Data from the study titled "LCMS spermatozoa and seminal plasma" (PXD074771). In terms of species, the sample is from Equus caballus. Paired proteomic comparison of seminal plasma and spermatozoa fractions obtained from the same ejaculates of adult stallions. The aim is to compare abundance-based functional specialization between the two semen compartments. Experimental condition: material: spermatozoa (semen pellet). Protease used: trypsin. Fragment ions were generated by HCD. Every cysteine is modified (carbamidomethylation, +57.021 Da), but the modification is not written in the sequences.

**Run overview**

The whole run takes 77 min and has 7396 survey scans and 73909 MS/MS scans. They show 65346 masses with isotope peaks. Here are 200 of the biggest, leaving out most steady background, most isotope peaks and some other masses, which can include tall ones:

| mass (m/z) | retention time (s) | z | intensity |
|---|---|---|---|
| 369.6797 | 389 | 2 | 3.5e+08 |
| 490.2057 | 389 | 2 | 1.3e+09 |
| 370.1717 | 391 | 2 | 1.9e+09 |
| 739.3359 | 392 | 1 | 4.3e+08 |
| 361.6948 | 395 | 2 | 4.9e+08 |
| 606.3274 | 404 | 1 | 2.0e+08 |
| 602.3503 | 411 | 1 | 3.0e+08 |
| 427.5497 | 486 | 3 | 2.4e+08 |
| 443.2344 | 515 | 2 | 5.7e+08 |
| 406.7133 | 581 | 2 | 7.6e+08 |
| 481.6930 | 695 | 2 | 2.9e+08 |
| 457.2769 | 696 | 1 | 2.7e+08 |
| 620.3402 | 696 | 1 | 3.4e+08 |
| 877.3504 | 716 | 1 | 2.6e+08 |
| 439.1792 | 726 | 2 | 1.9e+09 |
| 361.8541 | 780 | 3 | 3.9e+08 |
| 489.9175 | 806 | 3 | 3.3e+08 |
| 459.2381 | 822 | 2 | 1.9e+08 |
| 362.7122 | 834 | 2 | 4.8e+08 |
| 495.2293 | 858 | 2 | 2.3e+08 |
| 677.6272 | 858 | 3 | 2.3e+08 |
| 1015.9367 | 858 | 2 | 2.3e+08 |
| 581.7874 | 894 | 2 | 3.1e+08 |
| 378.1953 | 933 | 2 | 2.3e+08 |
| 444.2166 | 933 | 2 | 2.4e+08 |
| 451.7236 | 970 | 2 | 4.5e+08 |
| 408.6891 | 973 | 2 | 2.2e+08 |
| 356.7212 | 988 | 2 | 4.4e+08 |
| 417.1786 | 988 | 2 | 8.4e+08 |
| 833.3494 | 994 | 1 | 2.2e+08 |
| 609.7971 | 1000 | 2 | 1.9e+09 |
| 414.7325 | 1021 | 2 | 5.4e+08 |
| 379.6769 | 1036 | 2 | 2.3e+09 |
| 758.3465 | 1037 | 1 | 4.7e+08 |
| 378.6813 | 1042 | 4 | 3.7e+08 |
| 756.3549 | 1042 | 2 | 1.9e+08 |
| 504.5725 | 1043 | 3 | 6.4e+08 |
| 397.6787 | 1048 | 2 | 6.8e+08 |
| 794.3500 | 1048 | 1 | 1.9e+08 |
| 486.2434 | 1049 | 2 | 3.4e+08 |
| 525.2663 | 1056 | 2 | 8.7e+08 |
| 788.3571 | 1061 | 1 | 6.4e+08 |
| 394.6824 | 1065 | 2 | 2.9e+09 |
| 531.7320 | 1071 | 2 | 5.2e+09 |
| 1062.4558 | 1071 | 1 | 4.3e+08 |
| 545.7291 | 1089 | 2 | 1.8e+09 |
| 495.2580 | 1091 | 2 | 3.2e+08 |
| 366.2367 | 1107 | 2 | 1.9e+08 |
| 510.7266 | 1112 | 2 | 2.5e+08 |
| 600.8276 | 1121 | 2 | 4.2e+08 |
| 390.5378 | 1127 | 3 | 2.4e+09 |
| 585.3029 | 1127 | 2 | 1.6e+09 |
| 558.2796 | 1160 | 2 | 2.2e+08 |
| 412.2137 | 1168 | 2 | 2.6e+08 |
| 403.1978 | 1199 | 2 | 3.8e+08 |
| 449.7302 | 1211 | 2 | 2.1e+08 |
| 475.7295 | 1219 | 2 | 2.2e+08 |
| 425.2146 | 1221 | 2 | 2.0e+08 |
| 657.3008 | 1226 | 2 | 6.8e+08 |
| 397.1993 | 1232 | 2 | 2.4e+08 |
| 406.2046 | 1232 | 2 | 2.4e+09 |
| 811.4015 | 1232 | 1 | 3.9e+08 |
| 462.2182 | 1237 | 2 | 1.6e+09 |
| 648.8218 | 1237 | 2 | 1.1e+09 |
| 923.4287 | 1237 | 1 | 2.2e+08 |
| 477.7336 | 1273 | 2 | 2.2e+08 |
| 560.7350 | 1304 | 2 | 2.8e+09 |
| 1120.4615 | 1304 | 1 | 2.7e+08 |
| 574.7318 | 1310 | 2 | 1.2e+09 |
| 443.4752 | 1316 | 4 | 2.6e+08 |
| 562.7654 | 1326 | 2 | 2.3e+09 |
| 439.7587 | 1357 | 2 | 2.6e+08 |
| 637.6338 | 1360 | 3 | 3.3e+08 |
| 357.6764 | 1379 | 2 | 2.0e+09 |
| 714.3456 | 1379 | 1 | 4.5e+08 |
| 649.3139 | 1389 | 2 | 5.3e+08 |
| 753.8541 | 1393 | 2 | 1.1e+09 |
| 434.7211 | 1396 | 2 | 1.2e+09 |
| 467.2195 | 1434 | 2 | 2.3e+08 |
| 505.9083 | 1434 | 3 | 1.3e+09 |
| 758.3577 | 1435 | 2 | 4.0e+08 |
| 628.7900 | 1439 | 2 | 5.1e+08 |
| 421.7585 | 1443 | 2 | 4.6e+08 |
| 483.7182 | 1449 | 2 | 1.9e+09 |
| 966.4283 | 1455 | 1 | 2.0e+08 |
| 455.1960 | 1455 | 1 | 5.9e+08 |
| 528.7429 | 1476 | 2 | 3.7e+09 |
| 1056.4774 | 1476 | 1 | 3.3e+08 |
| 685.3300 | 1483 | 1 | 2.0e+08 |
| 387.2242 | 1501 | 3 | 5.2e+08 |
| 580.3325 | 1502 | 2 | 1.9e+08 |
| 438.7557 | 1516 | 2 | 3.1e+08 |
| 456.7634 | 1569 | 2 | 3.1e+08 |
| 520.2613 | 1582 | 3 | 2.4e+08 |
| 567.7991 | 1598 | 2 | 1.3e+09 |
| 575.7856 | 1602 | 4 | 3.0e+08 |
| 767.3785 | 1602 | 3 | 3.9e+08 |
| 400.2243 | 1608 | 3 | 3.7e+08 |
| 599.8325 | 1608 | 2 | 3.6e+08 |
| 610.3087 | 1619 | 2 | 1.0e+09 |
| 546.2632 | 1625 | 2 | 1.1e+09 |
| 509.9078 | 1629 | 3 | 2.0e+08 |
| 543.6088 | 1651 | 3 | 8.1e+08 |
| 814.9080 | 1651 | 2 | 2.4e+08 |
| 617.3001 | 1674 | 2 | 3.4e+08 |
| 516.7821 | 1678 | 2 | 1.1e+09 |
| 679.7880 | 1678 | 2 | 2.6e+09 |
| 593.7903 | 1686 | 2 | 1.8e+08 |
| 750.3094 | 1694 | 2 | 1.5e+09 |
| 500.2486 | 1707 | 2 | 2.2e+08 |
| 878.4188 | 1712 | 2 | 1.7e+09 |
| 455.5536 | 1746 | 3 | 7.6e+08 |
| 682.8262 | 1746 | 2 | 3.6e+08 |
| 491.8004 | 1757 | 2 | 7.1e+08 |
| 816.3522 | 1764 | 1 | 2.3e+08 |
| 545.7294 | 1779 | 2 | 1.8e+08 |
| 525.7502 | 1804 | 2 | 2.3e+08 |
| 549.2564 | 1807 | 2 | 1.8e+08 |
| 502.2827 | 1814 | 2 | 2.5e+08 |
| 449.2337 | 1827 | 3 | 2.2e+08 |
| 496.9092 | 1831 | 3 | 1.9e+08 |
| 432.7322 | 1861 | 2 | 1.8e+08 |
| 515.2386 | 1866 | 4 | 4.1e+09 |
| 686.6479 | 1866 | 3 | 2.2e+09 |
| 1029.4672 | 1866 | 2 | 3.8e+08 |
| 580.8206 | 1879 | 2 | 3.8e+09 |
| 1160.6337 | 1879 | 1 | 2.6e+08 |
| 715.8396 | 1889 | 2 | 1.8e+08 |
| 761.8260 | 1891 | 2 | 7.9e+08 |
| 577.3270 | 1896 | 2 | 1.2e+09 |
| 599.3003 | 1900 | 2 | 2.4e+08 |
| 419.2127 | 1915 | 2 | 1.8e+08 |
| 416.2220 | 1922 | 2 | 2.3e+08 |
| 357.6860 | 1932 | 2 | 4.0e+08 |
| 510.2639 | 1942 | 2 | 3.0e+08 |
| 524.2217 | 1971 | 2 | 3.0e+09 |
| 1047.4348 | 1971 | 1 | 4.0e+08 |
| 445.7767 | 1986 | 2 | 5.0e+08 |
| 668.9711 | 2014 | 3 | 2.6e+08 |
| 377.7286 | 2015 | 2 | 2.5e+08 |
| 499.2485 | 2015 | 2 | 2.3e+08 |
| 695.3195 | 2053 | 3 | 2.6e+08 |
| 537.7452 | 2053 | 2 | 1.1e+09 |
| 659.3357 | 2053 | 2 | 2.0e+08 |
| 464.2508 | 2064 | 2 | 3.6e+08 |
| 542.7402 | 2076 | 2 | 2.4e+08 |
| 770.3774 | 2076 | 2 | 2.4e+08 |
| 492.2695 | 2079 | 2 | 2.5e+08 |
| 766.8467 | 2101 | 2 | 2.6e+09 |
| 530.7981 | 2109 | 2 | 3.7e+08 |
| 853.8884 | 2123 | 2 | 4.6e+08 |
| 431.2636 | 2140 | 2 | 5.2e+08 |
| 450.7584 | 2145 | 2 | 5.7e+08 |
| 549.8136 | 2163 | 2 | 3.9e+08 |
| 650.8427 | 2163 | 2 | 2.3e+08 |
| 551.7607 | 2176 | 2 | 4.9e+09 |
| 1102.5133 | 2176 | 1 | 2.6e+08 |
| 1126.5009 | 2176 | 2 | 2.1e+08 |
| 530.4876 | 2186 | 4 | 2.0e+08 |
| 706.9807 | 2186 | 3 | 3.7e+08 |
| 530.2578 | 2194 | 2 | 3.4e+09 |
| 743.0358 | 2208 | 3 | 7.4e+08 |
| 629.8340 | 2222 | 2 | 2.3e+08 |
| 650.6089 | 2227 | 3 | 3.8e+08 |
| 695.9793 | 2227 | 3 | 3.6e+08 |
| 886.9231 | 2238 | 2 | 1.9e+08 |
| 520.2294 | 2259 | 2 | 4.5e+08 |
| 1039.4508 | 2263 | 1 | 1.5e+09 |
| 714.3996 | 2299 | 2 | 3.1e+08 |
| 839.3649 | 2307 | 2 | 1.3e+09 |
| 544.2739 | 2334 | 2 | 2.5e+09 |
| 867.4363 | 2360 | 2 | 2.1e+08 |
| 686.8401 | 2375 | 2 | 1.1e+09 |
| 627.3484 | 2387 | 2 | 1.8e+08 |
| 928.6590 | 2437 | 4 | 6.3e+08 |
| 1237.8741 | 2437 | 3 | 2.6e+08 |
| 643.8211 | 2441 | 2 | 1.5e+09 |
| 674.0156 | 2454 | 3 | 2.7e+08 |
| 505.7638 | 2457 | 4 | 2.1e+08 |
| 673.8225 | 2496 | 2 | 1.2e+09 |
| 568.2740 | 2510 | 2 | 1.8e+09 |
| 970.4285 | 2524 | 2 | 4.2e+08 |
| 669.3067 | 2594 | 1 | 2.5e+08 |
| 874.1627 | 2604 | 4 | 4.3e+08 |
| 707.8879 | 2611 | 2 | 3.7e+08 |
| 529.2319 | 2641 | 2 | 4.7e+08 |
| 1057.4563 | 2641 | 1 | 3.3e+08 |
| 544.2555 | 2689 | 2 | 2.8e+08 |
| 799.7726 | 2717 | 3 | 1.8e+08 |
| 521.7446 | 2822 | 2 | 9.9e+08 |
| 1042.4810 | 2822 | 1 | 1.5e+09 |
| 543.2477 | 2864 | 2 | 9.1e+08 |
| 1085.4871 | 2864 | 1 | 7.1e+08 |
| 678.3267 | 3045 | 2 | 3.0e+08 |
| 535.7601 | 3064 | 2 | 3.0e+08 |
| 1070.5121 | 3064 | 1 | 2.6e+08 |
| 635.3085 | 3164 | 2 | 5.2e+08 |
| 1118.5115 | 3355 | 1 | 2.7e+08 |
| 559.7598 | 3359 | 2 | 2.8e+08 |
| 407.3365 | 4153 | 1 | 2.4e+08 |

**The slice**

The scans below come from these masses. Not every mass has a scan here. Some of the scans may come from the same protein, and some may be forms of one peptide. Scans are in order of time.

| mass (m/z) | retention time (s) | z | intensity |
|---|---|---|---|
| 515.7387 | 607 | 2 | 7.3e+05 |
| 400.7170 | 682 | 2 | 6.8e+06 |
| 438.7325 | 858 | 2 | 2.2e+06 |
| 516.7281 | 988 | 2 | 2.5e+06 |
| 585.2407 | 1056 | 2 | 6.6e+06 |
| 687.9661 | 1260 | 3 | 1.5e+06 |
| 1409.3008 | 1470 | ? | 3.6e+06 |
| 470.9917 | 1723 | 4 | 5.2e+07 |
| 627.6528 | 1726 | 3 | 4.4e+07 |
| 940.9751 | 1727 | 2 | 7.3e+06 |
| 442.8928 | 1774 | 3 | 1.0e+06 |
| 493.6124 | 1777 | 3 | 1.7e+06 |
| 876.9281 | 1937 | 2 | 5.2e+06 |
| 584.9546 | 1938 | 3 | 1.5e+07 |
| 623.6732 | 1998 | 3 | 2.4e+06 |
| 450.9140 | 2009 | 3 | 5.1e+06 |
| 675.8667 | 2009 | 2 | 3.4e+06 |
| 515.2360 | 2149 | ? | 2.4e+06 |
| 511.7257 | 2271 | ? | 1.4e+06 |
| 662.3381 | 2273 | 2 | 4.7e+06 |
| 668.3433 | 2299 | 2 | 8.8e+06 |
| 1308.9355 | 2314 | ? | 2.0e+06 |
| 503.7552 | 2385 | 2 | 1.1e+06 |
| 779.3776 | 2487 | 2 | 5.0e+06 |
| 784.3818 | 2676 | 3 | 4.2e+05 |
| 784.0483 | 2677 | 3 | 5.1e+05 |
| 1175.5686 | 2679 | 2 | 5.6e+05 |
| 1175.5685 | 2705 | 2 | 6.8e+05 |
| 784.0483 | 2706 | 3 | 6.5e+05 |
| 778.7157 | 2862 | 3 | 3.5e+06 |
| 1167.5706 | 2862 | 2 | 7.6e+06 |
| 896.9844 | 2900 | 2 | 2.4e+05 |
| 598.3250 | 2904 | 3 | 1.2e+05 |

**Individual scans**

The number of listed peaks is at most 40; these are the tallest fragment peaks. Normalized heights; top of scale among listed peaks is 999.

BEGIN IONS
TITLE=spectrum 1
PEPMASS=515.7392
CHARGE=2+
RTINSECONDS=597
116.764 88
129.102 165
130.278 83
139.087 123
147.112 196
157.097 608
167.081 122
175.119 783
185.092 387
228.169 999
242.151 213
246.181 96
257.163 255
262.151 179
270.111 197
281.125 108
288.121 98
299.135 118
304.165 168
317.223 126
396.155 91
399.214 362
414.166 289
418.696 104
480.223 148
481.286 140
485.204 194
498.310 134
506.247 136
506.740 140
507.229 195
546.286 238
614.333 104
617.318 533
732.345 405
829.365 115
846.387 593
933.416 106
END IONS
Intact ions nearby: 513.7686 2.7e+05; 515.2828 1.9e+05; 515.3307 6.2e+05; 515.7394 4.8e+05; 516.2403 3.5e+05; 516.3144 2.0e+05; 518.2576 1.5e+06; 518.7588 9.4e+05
Match: (+26.02)-ASNDAFHSR (good)
Matched peaks: 175.119 is y(1), 157.097 is a(2), 846.387 is y(7), 617.318 is y(5), 732.345 is y(6), 185.092 is b(2), 399.214 is y(3), 414.166 is b(4), 546.286 is y(4), 507.229 is p-NH3++, 485.204 is b(5), 262.151 is y(2), 506.740 is p-H2O++, 167.081 is b(2)-H2O, 299.135 is b(3), 829.365 is y(7)-NH3, 281.125 is b(3)-H2O, 933.416 is y(8), 396.155 is b(4)-H2O

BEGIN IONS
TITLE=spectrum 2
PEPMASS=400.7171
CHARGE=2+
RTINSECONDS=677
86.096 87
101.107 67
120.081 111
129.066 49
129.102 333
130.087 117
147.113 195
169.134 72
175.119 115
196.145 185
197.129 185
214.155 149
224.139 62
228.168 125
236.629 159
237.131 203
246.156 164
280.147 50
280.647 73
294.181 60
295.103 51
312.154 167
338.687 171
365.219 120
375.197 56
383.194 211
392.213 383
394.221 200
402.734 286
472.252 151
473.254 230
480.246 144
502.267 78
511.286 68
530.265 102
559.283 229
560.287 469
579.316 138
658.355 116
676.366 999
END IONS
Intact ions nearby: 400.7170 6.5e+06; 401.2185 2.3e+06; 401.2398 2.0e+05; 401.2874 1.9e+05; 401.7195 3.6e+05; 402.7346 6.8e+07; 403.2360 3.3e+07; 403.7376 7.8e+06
Match: QISPEAR (firm)
Matched peaks: 559.283 is y(5), 312.154 is b(3)-NH3, 246.156 is y(2), 236.629 is y(4)++, 472.252 is y(4), 214.155 is a(2), 175.119 is y(1), 86.096 is imm L/I, 224.139 is b(2)-H2O, 375.197 is y(3), 280.147 is y(5)++

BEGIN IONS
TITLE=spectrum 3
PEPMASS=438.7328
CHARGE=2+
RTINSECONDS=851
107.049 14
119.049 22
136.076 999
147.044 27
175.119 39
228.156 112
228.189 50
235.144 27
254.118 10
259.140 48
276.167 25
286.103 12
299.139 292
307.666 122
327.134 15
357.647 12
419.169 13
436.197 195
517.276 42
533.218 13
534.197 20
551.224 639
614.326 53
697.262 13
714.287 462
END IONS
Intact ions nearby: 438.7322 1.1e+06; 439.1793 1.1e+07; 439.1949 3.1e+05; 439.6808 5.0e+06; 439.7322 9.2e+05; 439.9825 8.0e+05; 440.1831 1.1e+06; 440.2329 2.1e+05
Match: YVPPGSTR (firm)
Matched peaks: 136.076 is imm Y, 307.666 is y(6)++, 614.326 is y(6), 259.140 is y(5)++, 517.276 is y(5), 175.119 is y(1), 235.144 is a(2), 276.167 is y(2)

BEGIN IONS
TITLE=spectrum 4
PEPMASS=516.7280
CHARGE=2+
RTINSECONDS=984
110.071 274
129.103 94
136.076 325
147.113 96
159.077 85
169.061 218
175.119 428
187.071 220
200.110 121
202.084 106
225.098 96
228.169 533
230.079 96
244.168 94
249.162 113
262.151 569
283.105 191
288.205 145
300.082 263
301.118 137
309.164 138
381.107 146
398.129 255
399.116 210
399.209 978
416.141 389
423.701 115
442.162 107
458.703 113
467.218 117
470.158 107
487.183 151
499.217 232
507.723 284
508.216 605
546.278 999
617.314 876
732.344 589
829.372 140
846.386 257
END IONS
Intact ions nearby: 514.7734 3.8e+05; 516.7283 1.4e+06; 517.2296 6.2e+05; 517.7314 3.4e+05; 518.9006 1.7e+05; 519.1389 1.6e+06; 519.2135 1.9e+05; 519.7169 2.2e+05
Relative to scan 1, this peptide measures about 1.98 Da heavier. Recurring here: scan 1's y(1), y(2), y(3), y(4), y(5), y(6) and y(7). Moved by the same mass: that scan's b(2) to 187.071, b(3) to 301.118, b(4) to 416.141, b(5) to 487.183.
Match: (+27.99)-ASNDAFHSR (good)
Matched peaks: 546.278 is y(4), 399.209 is y(3), 617.314 is y(5), 508.216 is p-NH3++, 732.344 is y(6), 262.151 is y(2), 175.119 is y(1), 416.141 is b(4), 507.723 is p-H2O++, 110.071 is imm H, 846.386 is y(7), 398.129 is b(4)-H2O, 187.071 is b(2), 169.061 is b(2)-H2O, 399.116 is b(4)-NH3, 283.105 is b(3)-H2O, 487.183 is b(5), 829.372 is y(7)-NH3, 309.164 is y(5)++, 301.118 is b(3), 467.218 is y(8)++, 423.701 is y(7)++, 458.703 is y(8)-NH3++, 470.158 is b(5)-NH3, 202.084 is int SN, 225.098 is int HS, 230.079 is int ND, 159.077 is a(2)

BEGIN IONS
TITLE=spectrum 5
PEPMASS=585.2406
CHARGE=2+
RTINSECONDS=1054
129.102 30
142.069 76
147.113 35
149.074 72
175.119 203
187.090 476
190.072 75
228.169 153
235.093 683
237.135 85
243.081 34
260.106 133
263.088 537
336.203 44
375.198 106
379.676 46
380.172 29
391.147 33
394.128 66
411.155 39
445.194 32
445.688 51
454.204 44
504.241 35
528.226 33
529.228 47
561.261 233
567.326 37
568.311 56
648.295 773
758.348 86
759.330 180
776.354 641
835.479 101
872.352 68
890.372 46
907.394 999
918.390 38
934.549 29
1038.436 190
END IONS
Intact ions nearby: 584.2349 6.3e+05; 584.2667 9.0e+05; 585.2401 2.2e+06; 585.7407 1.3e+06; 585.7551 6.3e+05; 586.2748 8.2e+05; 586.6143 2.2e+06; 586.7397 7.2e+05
Match: MMMQSGEAER (firm)
Matched peaks: 907.394 is y(8), 648.295 is y(6), 235.093 is a(2), 776.354 is y(7), 263.088 is b(2), 561.261 is y(5), 175.119 is y(1), 1038.436 is y(9), 759.330 is y(7)-NH3, 260.106 is int MQ, 375.198 is y(3), 758.348 is y(7)-H2O, 394.128 is b(3), 445.688 is y(8)-NH3++, 890.372 is y(8)-NH3, 379.676 is y(7)-H2O++, 454.204 is y(8)++, 504.241 is y(4), 391.147 is int MMQ, 445.194 is y(8)-H2O++

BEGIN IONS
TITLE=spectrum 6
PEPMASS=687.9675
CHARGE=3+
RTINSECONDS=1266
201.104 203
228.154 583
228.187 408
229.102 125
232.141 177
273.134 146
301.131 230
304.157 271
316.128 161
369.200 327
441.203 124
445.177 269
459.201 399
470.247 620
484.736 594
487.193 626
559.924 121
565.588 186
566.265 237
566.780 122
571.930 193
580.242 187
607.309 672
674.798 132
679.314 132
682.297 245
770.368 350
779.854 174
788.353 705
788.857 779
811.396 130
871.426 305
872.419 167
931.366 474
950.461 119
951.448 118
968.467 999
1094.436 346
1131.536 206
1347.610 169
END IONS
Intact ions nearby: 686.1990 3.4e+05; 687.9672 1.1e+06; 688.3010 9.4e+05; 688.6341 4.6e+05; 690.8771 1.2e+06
Match: DAYHPMSEYPTYHTHGR (firm)
Matched peaks: 968.467 is y(8), 788.857 is y(13)++ M+1, 788.353 is y(13)++, 607.309 is y(5), 487.193 is b(4), 470.247 is y(4), 484.736 is y(8)++, 931.366 is b(8), 459.201 is a(4), 770.368 is y(6), 1094.436 is b(9), 369.200 is y(3), 871.426 is y(7), 304.157 is y(5)++, 445.177 is int PMSE, 682.297 is p-NH3+++, 566.265 is y(9)++, 301.131 is int YH, 1131.536 is y(9), 201.104 is int PM-CO, 232.141 is y(2), 779.854 is y(13)-NH3++, 1347.610 is y(11), 273.134 is int YH-CO, 229.102 is int PM, 950.461 is y(8)-H2O, 951.448 is y(8)-NH3

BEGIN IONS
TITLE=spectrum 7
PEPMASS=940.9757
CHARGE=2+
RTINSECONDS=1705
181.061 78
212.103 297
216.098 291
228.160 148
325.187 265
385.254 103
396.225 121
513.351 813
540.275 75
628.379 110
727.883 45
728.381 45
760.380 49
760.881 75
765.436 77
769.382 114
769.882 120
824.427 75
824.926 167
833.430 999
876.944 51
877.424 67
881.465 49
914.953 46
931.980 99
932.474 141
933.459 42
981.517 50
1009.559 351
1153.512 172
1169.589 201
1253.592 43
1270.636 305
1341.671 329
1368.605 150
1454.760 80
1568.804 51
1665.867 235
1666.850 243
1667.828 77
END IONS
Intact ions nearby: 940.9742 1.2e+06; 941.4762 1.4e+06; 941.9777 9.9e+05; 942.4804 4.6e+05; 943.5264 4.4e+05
Match: SQPNLATCPFHDPLRK (firm)
Matched peaks: 833.430 is y(14)++, 513.351 is y(4), 1009.559 is y(8), 1341.671 is y(11), 1270.636 is y(10), 212.103 is int PN, 216.098 is b(2), 325.187 is int PNL, 1665.867 is y(14), 1169.589 is y(9), 824.926 is y(14)-NH3++, 1368.605 is b(12), 932.474 is p-H2O++ M+1, 396.225 is int PNLA, 628.379 is y(5), 931.980 is p-H2O++, 1454.760 is y(12), 765.436 is y(6), 824.427 is y(14)-H2O++, 540.275 is b(5), 1568.804 is y(13), 728.381 is y(12)++ M+1, 727.883 is y(12)++

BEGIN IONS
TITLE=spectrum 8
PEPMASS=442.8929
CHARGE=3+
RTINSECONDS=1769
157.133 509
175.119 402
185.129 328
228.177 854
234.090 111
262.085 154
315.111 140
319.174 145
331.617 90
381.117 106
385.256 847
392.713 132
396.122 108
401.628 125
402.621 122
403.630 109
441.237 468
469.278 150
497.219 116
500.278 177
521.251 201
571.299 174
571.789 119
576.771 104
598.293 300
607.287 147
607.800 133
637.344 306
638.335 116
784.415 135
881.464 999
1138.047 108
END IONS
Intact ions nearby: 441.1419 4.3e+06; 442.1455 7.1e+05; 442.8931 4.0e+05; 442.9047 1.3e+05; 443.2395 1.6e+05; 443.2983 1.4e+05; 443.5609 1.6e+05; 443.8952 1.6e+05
Match: LATCPFHDPLR (firm)
Matched peaks: 881.464 is y(7), 385.256 is y(3), 157.133 is a(2), 441.237 is y(7)++, 175.119 is y(1), 185.129 is b(2), 637.344 is y(5), 598.293 is y(10)-H2O++, 521.251 is y(8)++, 500.278 is y(4), 262.085 is int TC, 607.287 is y(10)++, 319.174 is y(5)++, 784.415 is y(6), 392.713 is y(6)++, 234.090 is int TC-CO, 576.771 is b(10)++

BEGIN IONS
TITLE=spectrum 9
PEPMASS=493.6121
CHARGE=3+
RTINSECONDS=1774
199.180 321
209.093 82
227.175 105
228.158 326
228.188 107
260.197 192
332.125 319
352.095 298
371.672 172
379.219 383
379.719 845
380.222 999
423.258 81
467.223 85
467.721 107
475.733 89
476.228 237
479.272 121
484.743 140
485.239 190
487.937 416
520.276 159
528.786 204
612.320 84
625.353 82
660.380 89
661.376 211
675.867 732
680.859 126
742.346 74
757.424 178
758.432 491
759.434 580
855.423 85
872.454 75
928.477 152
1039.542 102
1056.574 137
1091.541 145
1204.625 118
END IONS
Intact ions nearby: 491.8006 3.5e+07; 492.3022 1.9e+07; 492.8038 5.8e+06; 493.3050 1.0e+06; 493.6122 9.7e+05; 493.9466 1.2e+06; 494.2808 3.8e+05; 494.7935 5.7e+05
Match: KTEREDLIAYLK (good)
Matched peaks: 675.867 is y(11)++, 487.937 is p-NH3+++, 528.786 is b(9)++, 260.197 is y(2), 371.672 is b(6)-NH3++, 520.276 is b(9)-NH3++, 1056.574 is b(9), 1039.542 is b(9)-NH3, 855.423 is b(7)-NH3, 625.353 is y(10)++, 423.258 is y(3), 872.454 is b(7), 742.346 is b(6)-NH3

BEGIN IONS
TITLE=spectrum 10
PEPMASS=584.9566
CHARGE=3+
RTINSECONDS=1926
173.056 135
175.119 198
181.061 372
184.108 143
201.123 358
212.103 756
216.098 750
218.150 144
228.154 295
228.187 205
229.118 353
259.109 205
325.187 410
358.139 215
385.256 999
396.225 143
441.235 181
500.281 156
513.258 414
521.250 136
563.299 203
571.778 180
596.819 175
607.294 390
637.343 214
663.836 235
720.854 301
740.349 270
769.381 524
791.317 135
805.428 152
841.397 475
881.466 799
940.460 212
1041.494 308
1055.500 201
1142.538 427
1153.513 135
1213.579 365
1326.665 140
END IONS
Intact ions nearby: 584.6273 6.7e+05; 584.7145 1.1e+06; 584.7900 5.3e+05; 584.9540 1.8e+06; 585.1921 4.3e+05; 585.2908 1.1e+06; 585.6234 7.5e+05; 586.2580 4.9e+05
Relative to scan 7, this peptide measures about 128.09 Da lighter. Shared peaks include that scan's b(2). Shifted by that mass: scan 7's y(4) to 385.256 (y(3) here), y(5) to 500.281 (y(4) here), y(6) to 637.343 (y(5) here), y(8) to 881.466 (y(7) here), y(9) to 1041.494 (y(8) here).
Match: SQPNLATCPFHDPLR (firm)
Matched peaks: 385.256 is y(3), 881.466 is y(7), 212.103 is int PN, 216.098 is b(2), 769.381 is y(13)++, 1142.538 is y(9), 513.258 is y(13)+++, 325.187 is int PNL, 607.294 is y(10)++, 1213.579 is y(10), 1041.494 is y(8), 720.854 is y(12)++, 663.836 is y(11)++, 637.343 is y(5), 175.119 is y(1), 441.235 is y(7)++, 571.778 is y(9)++, 500.281 is y(4), 184.108 is int PN-CO, 396.225 is int PNLA, 1326.665 is y(11), 521.250 is y(8)++

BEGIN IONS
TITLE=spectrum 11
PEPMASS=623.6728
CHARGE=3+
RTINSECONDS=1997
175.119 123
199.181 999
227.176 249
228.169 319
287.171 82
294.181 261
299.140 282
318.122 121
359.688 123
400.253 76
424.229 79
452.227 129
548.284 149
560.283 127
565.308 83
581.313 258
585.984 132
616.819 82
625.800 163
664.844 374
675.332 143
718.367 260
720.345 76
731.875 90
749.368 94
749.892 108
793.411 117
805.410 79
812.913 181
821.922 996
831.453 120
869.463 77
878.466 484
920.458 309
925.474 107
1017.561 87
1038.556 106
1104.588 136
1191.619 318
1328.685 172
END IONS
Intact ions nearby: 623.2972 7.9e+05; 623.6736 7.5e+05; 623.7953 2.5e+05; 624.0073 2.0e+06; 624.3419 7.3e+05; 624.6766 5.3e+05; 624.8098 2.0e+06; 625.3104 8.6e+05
Match: ILGSGIHSSSVLHGMVFK (firm)
Matched peaks: 199.181 is a(2), 821.922 is y(16)++, 878.466 is y(17)++, 664.844 is y(12)++, 1191.619 is y(11), 294.181 is y(2), 718.367 is y(6), 581.313 is y(5), 227.176 is b(2), 812.913 is y(16)-H2O++, 1328.685 is y(12), 548.284 is y(16)+++, 1104.588 is y(10), 359.688 is y(6)++, 831.453 is y(7), 793.411 is y(15)++, 749.892 is y(14)++, 1038.556 is b(11), 1017.561 is y(9), 869.463 is y(17)-H2O++

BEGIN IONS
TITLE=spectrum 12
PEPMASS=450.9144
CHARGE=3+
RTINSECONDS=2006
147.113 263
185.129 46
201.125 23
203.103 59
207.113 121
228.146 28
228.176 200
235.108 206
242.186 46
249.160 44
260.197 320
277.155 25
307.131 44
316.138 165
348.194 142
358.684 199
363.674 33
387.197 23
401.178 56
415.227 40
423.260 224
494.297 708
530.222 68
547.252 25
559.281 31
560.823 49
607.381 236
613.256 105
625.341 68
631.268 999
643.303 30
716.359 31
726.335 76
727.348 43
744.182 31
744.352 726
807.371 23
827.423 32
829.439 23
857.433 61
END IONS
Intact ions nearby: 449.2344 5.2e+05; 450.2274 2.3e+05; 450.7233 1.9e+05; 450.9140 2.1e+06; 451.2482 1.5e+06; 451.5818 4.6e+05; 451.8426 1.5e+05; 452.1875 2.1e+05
Against scan 9, the neutral mass is about 128.09 Da lighter. The peaks in common include that scan's y(2), y(3) and y(10)++. Shifted by that mass: that scan's b(7) to 744.352 (b(6) here).
Match: TEREDLIAYLK (firm)
Matched peaks: 631.268 is b(5), 744.352 is b(6), 494.297 is y(4), 260.197 is y(2), 147.113 is y(1), 607.381 is y(5), 423.260 is y(3), 235.108 is int AY, 316.138 is b(5)++, 348.194 is int IAY, 207.113 is int AY-CO, 613.256 is b(5)-H2O, 726.335 is b(6)-H2O, 625.341 is y(10)++, 530.222 is int ERED, 857.433 is b(7), 203.103 is a(2), 401.178 is int RED, 560.823 is y(9)++, 185.129 is int IA, 242.186 is y(2)-H2O, 307.131 is b(5)-H2O++, 249.160 is int YL-CO, 363.674 is b(6)-H2O++, 716.359 is a(6), 277.155 is int YL, 387.197 is b(3), 829.439 is a(7)

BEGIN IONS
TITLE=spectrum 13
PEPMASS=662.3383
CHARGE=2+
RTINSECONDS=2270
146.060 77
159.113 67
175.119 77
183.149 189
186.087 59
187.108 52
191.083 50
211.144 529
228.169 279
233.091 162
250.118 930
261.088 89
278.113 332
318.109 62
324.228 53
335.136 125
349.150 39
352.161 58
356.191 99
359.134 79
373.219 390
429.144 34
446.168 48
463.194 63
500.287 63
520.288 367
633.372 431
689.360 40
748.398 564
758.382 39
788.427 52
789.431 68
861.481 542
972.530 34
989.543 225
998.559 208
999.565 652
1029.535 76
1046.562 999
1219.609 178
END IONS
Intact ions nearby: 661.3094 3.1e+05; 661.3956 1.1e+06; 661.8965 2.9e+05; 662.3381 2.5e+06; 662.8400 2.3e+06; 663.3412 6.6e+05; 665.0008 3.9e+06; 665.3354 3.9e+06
Match: NYGQLDIFPTR (firm)
Matched peaks: 1046.562 is y(9), 250.118 is a(2), 748.398 is y(6), 861.481 is y(7), 633.372 is y(5), 373.219 is y(3), 520.288 is y(4), 278.113 is b(2), 989.543 is y(8), 335.136 is b(3), 356.191 is y(3)-NH3, 261.088 is b(2)-NH3, 175.119 is y(1), 1029.535 is y(9)-NH3, 463.194 is b(4), 318.109 is b(3)-NH3, 186.087 is int GQ, 446.168 is b(4)-NH3, 349.150 is int YGQ

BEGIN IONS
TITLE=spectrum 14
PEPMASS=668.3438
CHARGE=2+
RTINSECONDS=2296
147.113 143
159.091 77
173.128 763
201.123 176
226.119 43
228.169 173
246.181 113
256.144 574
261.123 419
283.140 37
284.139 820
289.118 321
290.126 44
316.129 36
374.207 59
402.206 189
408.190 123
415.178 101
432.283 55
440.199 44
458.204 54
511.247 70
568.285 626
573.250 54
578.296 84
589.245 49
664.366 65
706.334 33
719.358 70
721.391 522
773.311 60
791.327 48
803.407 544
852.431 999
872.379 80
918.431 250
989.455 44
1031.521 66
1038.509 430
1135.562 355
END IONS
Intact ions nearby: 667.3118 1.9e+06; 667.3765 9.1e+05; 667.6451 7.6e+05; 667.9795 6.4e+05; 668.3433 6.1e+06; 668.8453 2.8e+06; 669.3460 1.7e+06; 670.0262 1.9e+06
Match: TVPWMGTMSVVK (firm)
Matched peaks: 852.431 is y(8), 284.139 is int PW, 173.128 is a(2), 568.285 is y(10)++, 256.144 is int PW-CO, 721.391 is y(7), 1038.509 is y(9), 1135.562 is y(10), 201.123 is b(2), 228.169 is y(2)-H2O, 147.113 is y(1), 246.181 is y(2), 415.178 is int PWM, 159.091 is imm W, 511.247 is y(9)-NH3++, 664.366 is y(6), 432.283 is y(4), 573.250 is int PWMGT

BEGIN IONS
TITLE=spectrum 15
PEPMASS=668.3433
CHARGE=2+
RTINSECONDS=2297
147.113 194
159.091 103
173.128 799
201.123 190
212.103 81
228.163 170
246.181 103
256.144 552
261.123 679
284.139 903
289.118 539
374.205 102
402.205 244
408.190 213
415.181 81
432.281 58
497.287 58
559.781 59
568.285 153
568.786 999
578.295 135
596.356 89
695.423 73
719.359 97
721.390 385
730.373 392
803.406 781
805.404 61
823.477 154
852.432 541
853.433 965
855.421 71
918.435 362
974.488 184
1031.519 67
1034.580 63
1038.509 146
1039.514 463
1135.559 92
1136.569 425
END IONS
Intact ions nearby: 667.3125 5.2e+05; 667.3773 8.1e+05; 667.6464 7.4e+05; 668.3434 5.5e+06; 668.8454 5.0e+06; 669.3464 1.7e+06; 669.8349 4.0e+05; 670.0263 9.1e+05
Same precursor as scan 14 and at about the same time. The peaks in common include scan 14's y(1), y(2), y(4), y(7), y(8), y(9), y(10) and y(10)++.
Match: TVPWMGTMSVVK (firm)
Matched peaks: 173.128 is a(2), 852.432 is y(8), 721.390 is y(7), 147.113 is y(1), 201.123 is b(2), 568.285 is y(10)++, 1038.509 is y(9), 159.091 is imm W, 246.181 is y(2), 1135.559 is y(10), 415.181 is int PWM, 432.281 is y(4)

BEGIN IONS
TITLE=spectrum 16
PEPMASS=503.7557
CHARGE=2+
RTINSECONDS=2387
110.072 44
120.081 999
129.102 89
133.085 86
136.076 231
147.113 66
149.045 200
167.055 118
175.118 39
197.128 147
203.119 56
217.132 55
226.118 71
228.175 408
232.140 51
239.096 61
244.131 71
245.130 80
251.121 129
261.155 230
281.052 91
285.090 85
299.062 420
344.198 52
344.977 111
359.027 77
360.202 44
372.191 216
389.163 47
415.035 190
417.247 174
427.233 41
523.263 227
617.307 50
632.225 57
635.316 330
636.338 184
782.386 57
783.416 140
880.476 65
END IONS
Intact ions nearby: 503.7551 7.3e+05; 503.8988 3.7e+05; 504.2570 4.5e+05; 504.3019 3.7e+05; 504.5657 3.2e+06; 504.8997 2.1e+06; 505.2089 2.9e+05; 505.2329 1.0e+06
Match: (-17.03)-QLFMSGVNK (firm)
Matched peaks: 120.081 is imm F, 635.316 is y(6), 261.155 is y(2), 372.191 is b(3), 417.247 is y(4), 197.128 is a(2), 129.102 is y(1)-H2O, 244.131 is y(2)-NH3, 147.113 is y(1), 782.386 is y(7), 344.198 is a(3), 617.307 is y(6)-H2O

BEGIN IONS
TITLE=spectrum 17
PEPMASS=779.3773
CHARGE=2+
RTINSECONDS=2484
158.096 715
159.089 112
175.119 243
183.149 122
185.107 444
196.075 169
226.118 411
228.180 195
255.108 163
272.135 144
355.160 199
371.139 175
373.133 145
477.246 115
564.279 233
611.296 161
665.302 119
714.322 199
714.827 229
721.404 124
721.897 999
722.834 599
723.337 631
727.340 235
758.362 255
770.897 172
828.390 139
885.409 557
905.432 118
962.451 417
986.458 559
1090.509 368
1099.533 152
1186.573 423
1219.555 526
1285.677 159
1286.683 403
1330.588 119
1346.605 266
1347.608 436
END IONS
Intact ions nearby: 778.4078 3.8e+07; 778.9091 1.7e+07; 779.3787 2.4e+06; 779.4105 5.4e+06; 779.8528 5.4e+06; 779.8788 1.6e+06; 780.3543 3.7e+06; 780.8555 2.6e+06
Match: IPQEQGFFSYWR (firm)
Matched peaks: 723.337 is y(11)++ M+1, 722.834 is y(11)++, 1219.555 is y(9), 1347.608 is y(10), 962.451 is y(7), 1090.509 is y(8), 758.362 is y(5), 175.119 is y(1), 714.827 is y(11)-NH3++ M+1, 355.160 is int PQE, 714.322 is y(11)-NH3++, 611.296 is y(4), 183.149 is a(2), 1330.588 is y(10)-NH3, 665.302 is y(10)-H2O++, 905.432 is y(6), 159.089 is imm W

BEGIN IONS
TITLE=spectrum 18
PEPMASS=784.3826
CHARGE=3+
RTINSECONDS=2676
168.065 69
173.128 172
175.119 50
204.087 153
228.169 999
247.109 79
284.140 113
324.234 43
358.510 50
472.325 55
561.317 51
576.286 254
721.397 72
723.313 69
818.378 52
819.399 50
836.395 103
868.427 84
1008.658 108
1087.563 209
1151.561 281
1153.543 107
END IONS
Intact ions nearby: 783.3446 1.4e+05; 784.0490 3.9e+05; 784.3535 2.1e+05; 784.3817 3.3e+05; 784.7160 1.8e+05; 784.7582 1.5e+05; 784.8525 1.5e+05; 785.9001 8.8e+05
Match: TVCSFQIYTVPWM(+15.99)GTMSVVK isolated at M+1 (fair); or TVCSFQIYTVPWMGTM(+15.99)SVVK isolated at M+1 (speculative)
Same sequence; the site is what is uncertain.
Matched peaks for the leading candidate: 228.169 is y(2)-H2O, 1151.561 is y(10), 576.286 is y(10)++, 1087.563 is y(10)-CH4SO, 173.128 is y(3)++, 836.395 is b(7), 868.427 is y(8), 721.397 is y(7), 723.313 is b(6)

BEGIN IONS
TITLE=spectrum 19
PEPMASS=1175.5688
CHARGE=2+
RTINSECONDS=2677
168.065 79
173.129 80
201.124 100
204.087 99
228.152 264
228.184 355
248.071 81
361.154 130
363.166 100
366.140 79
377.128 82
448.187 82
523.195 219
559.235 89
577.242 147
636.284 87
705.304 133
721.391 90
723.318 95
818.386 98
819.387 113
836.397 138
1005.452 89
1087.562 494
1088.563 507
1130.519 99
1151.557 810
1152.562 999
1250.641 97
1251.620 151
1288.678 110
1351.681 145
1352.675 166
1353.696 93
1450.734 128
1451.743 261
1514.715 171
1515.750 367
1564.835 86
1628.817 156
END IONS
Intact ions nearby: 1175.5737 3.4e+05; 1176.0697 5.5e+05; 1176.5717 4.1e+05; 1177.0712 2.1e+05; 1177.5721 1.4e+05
Match: TVCSFQIYTVPWM(+15.99)GTMSVVK (good)
Matched peaks: 1152.562 is y(10) M+1, 1151.557 is y(10), 1088.563 is y(10)-CH4SO M+1, 1087.562 is y(10)-CH4SO, 523.195 is int CSFQ, 1352.675 is y(12) M+1, 577.242 is b(5)-H2O, 1351.681 is y(12), 836.397 is b(7), 705.304 is b(6)-H2O, 361.154 is b(3), 1450.734 is y(13)-CH4SO, 201.124 is b(2), 363.166 is int SFQ, 818.386 is b(7)-H2O, 1250.641 is y(11), 723.318 is b(6), 721.391 is y(7), 448.187 is b(4), 173.129 is a(2)

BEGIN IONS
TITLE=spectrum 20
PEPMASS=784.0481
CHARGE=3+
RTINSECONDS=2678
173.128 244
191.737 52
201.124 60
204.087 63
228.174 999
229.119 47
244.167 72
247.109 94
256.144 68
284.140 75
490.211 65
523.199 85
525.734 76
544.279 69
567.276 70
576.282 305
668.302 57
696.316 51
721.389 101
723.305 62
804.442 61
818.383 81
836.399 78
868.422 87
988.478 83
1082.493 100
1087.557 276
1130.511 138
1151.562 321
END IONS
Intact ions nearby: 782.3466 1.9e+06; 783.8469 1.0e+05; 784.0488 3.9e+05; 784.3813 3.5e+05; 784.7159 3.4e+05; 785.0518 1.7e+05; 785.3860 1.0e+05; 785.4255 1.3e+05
The same neutral mass as scan 19, in a different charge state and at about the same time. Shared peaks include scan 19's b(2), b(6), b(7), y(7) and y(10).
Match: TVCSFQIYTVPWM(+15.99)GTMSVVK (good)
Matched peaks: 1151.562 is y(10), 576.282 is y(10)++, 1087.557 is y(10)-CH4SO, 173.128 is y(3)++, 721.389 is y(7), 1082.493 is b(9)-H2O, 868.422 is y(8), 523.199 is int CSFQ, 818.383 is b(7)-H2O, 836.399 is b(7), 567.276 is y(10)-H2O++, 544.279 is y(10)-CH4SO++, 723.305 is b(6), 201.124 is b(2)

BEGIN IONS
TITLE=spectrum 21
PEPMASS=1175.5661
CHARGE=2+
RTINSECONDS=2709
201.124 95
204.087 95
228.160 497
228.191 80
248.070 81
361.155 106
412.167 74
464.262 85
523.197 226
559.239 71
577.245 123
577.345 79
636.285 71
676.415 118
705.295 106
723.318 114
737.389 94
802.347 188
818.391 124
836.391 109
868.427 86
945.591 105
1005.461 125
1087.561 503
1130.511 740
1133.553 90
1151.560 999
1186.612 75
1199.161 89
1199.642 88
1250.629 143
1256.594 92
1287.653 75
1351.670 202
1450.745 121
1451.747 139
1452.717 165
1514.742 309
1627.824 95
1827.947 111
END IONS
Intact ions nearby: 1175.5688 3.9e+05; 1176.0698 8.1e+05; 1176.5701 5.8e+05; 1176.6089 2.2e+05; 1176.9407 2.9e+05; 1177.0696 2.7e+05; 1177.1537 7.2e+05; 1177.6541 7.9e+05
The same neutral mass as scan 20, at another charge. A modification may sit on another residue here, which would move the fragments between the two sites. Shared peaks include that scan's b(2), b(6), b(7), y(8) and y(10).
Match: TVCSFQIYTVPWMGTM(+15.99)SVVK (good)
Matched peaks: 1151.560 is y(10), 1087.561 is y(10)-CH4SO, 1514.742 is y(13), 523.197 is int CSFQ, 1351.670 is y(12), 1250.629 is y(11), 1451.747 is y(13)-CH4SO M+1, 818.391 is b(7)-H2O, 577.245 is b(5)-H2O, 1450.745 is y(13)-CH4SO, 723.318 is b(6), 836.391 is b(7), 705.295 is b(6)-H2O, 361.155 is b(3), 1627.824 is y(14), 201.124 is b(2), 737.389 is y(7), 1133.553 is y(10)-H2O, 868.427 is y(8), 248.070 is int CS

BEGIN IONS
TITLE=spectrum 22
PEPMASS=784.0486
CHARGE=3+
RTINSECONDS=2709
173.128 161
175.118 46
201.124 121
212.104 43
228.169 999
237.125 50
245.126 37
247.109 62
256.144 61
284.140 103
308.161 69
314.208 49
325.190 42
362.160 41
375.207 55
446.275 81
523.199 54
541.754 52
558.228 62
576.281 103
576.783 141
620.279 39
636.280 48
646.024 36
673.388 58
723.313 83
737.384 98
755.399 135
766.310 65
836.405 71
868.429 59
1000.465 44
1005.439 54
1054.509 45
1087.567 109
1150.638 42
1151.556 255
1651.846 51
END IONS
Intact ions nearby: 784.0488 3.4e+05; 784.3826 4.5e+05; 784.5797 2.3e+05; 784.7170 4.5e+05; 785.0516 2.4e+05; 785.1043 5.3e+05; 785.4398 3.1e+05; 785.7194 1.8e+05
The same neutral mass as scan 19, at another charge. A modification may sit on another residue here, which would move the fragments between the two sites. The peaks in common include that scan's b(2), b(6), b(7) and y(10).
Match: TVCSFQIYTVPWMGTM(+15.99)SVVK (good)
Matched peaks: 228.169 is y(2)-H2O, 1151.556 is y(10), 173.128 is y(3)++, 576.783 is y(10)++ M+1, 201.124 is b(2), 1087.567 is y(10)-CH4SO, 576.281 is y(10)++, 737.384 is y(7), 723.313 is b(6), 836.405 is b(7), 868.429 is y(8), 673.388 is y(7)-CH4SO, 523.199 is int CSFQ, 1054.509 is y(9)

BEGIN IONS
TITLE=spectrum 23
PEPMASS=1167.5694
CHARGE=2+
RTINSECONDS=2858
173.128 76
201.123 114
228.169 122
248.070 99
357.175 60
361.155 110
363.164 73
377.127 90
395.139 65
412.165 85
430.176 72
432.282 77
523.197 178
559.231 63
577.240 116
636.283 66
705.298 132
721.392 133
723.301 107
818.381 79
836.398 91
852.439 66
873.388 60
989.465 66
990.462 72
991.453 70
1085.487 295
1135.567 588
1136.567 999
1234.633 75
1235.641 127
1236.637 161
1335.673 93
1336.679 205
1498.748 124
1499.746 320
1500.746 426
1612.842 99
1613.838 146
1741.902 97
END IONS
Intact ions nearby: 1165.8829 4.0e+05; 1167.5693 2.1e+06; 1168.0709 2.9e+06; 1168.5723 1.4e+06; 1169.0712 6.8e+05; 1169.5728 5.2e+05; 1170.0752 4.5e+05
Compared with scan 21, the neutral mass is about 15.99 Da lighter. The peaks in common include that scan's b(2), b(3) and b(7). Shifted by that mass: scan 21's y(7) to 721.392, y(8) to 852.439, y(10) to 1135.567, y(11) to 1234.633, y(12) to 1335.673.
Match: TVCSFQIYTVPWMGTMSVVK (firm)
Matched peaks: 1135.567 is y(10), 523.197 is int CSFQ, 721.392 is y(7), 705.298 is b(6)-H2O, 1498.748 is y(13), 228.169 is y(2)-H2O, 577.240 is b(5)-H2O, 201.123 is b(2), 361.155 is b(3), 1335.673 is y(12), 836.398 is b(7), 377.127 is int CSF-H2O, 818.381 is b(7)-H2O, 432.282 is y(4), 173.128 is a(2), 1234.633 is y(11), 363.164 is int SFQ, 430.176 is b(4)-H2O, 852.439 is y(8), 395.139 is int CSF

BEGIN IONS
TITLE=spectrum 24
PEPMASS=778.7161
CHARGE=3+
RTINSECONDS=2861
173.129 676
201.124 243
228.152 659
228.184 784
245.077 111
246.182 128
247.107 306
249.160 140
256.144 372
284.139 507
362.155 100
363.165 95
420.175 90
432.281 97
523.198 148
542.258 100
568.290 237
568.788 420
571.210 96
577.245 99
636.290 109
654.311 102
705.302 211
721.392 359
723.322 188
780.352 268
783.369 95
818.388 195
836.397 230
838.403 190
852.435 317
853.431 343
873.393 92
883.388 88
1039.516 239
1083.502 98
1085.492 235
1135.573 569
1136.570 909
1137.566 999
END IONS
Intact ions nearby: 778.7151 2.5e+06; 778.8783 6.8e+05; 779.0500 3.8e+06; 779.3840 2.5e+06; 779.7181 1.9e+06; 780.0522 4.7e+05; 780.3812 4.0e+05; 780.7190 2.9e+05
Same neutral mass as scan 23, in a different charge state and at about the same time. Shared peaks include that scan's b(2), b(7), y(4), y(7), y(8) and y(10).
Match: TVCSFQIYTVPWMGTMSVVK (good)
Matched peaks: 173.129 is y(3)++, 1135.573 is y(10), 721.392 is y(7), 853.431 is y(8) M+1, 852.435 is y(8), 201.124 is b(2), 568.290 is y(10)++, 836.397 is b(7), 705.302 is b(6)-H2O, 818.388 is b(7)-H2O, 723.322 is b(6), 523.198 is int CSFQ, 246.182 is y(2), 577.245 is b(5)-H2O, 432.281 is y(4), 363.165 is int SFQ

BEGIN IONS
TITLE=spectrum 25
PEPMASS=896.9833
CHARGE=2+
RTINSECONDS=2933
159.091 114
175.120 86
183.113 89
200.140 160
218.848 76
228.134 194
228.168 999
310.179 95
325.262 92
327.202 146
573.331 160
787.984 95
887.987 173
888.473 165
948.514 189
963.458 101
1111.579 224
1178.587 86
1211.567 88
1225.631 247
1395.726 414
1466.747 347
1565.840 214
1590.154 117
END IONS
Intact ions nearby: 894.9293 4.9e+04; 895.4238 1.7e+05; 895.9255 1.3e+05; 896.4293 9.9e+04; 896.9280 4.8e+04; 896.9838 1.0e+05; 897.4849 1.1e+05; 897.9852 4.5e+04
Match: QVVAGLNYFLDVEIGR (firm)
Matched peaks: 1395.726 is y(12), 1466.747 is y(13), 1225.631 is y(10), 1111.579 is y(9), 1565.840 is y(14), 228.134 is b(2), 948.514 is y(8), 887.987 is p-H2O++, 888.473 is p-NH3++, 573.331 is y(5), 200.140 is a(2), 327.202 is b(3), 310.179 is b(3)-NH3, 175.120 is y(1)

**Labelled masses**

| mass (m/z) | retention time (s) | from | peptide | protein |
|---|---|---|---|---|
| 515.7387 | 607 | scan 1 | (+26.02)-ASNDAFHSR | CST3 |
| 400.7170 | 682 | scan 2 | QISPEAR | SLC25A31 |
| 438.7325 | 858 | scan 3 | YVPPGSTR | MUC1 |
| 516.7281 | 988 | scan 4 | (+27.99)-ASNDAFHSR | CST3 |
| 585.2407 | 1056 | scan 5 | MMMQSGEAER | SLC25A31 |
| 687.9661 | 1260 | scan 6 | DAYHPMSEYPTYHTHGR | MUC1 |
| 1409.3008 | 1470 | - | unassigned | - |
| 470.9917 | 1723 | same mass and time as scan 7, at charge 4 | SQPNLATCPFHDPLRK | CST3 |
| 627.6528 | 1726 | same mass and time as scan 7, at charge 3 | SQPNLATCPFHDPLRK | CST3 |
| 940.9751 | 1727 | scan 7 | SQPNLATCPFHDPLRK | CST3 |
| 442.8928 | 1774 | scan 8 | LATCPFHDPLR | CST3 |
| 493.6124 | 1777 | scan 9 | KTEREDLIAYLK | CYCS |
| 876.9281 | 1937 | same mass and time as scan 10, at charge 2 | SQPNLATCPFHDPLR | CST3 |
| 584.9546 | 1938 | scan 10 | SQPNLATCPFHDPLR | CST3 |
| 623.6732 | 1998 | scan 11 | ILGSGIHSSSVLHGMVFK | T-complex protein 1 subunit theta (K9K236) |
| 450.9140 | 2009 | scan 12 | TEREDLIAYLK | CYCS |
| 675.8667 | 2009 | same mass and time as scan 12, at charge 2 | TEREDLIAYLK | CYCS |
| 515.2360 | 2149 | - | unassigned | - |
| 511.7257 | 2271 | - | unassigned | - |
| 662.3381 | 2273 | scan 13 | NYGQLDIFPTR | MUC1 |
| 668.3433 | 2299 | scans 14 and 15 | TVPWMGTMSVVK | CST3 |
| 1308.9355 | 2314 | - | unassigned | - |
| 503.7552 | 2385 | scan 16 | (-17.03)-QLFMSGVNK | SLC25A31 |
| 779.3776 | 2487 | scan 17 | IPQEQGFFSYWR | SLC25A31 |
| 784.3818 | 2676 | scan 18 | TVCSFQIYTVPWM(+15.99)GTMSVVK isolated at M+1 (site uncertain) | CST3 |
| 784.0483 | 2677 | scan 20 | TVCSFQIYTVPWM(+15.99)GTMSVVK | CST3 |
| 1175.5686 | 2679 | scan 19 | TVCSFQIYTVPWM(+15.99)GTMSVVK | CST3 |
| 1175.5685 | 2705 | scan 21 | TVCSFQIYTVPWMGTM(+15.99)SVVK | CST3 |
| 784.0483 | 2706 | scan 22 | TVCSFQIYTVPWMGTM(+15.99)SVVK | CST3 |
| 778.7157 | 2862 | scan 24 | TVCSFQIYTVPWMGTMSVVK | CST3 |
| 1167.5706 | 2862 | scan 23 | TVCSFQIYTVPWMGTMSVVK | CST3 |
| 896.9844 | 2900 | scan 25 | QVVAGLNYFLDVEIGR | CST3 |
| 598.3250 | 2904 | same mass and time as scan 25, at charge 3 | QVVAGLNYFLDVEIGR | CST3 |

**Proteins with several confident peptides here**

- Scans 1, 4, 7, 8, 10, 14, 15, 18, 19, 20, 21, 22, 23, 24 and 25: 7 peptides of Cystatin C (CST3, A0A3Q2I5T2). These scans cover residues 62-70, 80-95 and 101-136 of its 142 residues.
- Scans 2, 5, 16 and 17: 4 peptides of ADP/ATP translocase (SLC25A31, F7DPW3). These scans cover residues 60-66, 77-88, 113-121 and 254-263 of its 323 residues.
- Scans 3, 6 and 13: 3 peptides of Mucin-1 (MUC1, A0A9L0TKZ3). These scans cover residues 756-791 of its 819 residues.
- Scans 9 and 12: 2 peptides of Cytochrome c (CYCS, P00004). These scans cover residues 89-100 of its 105 residues.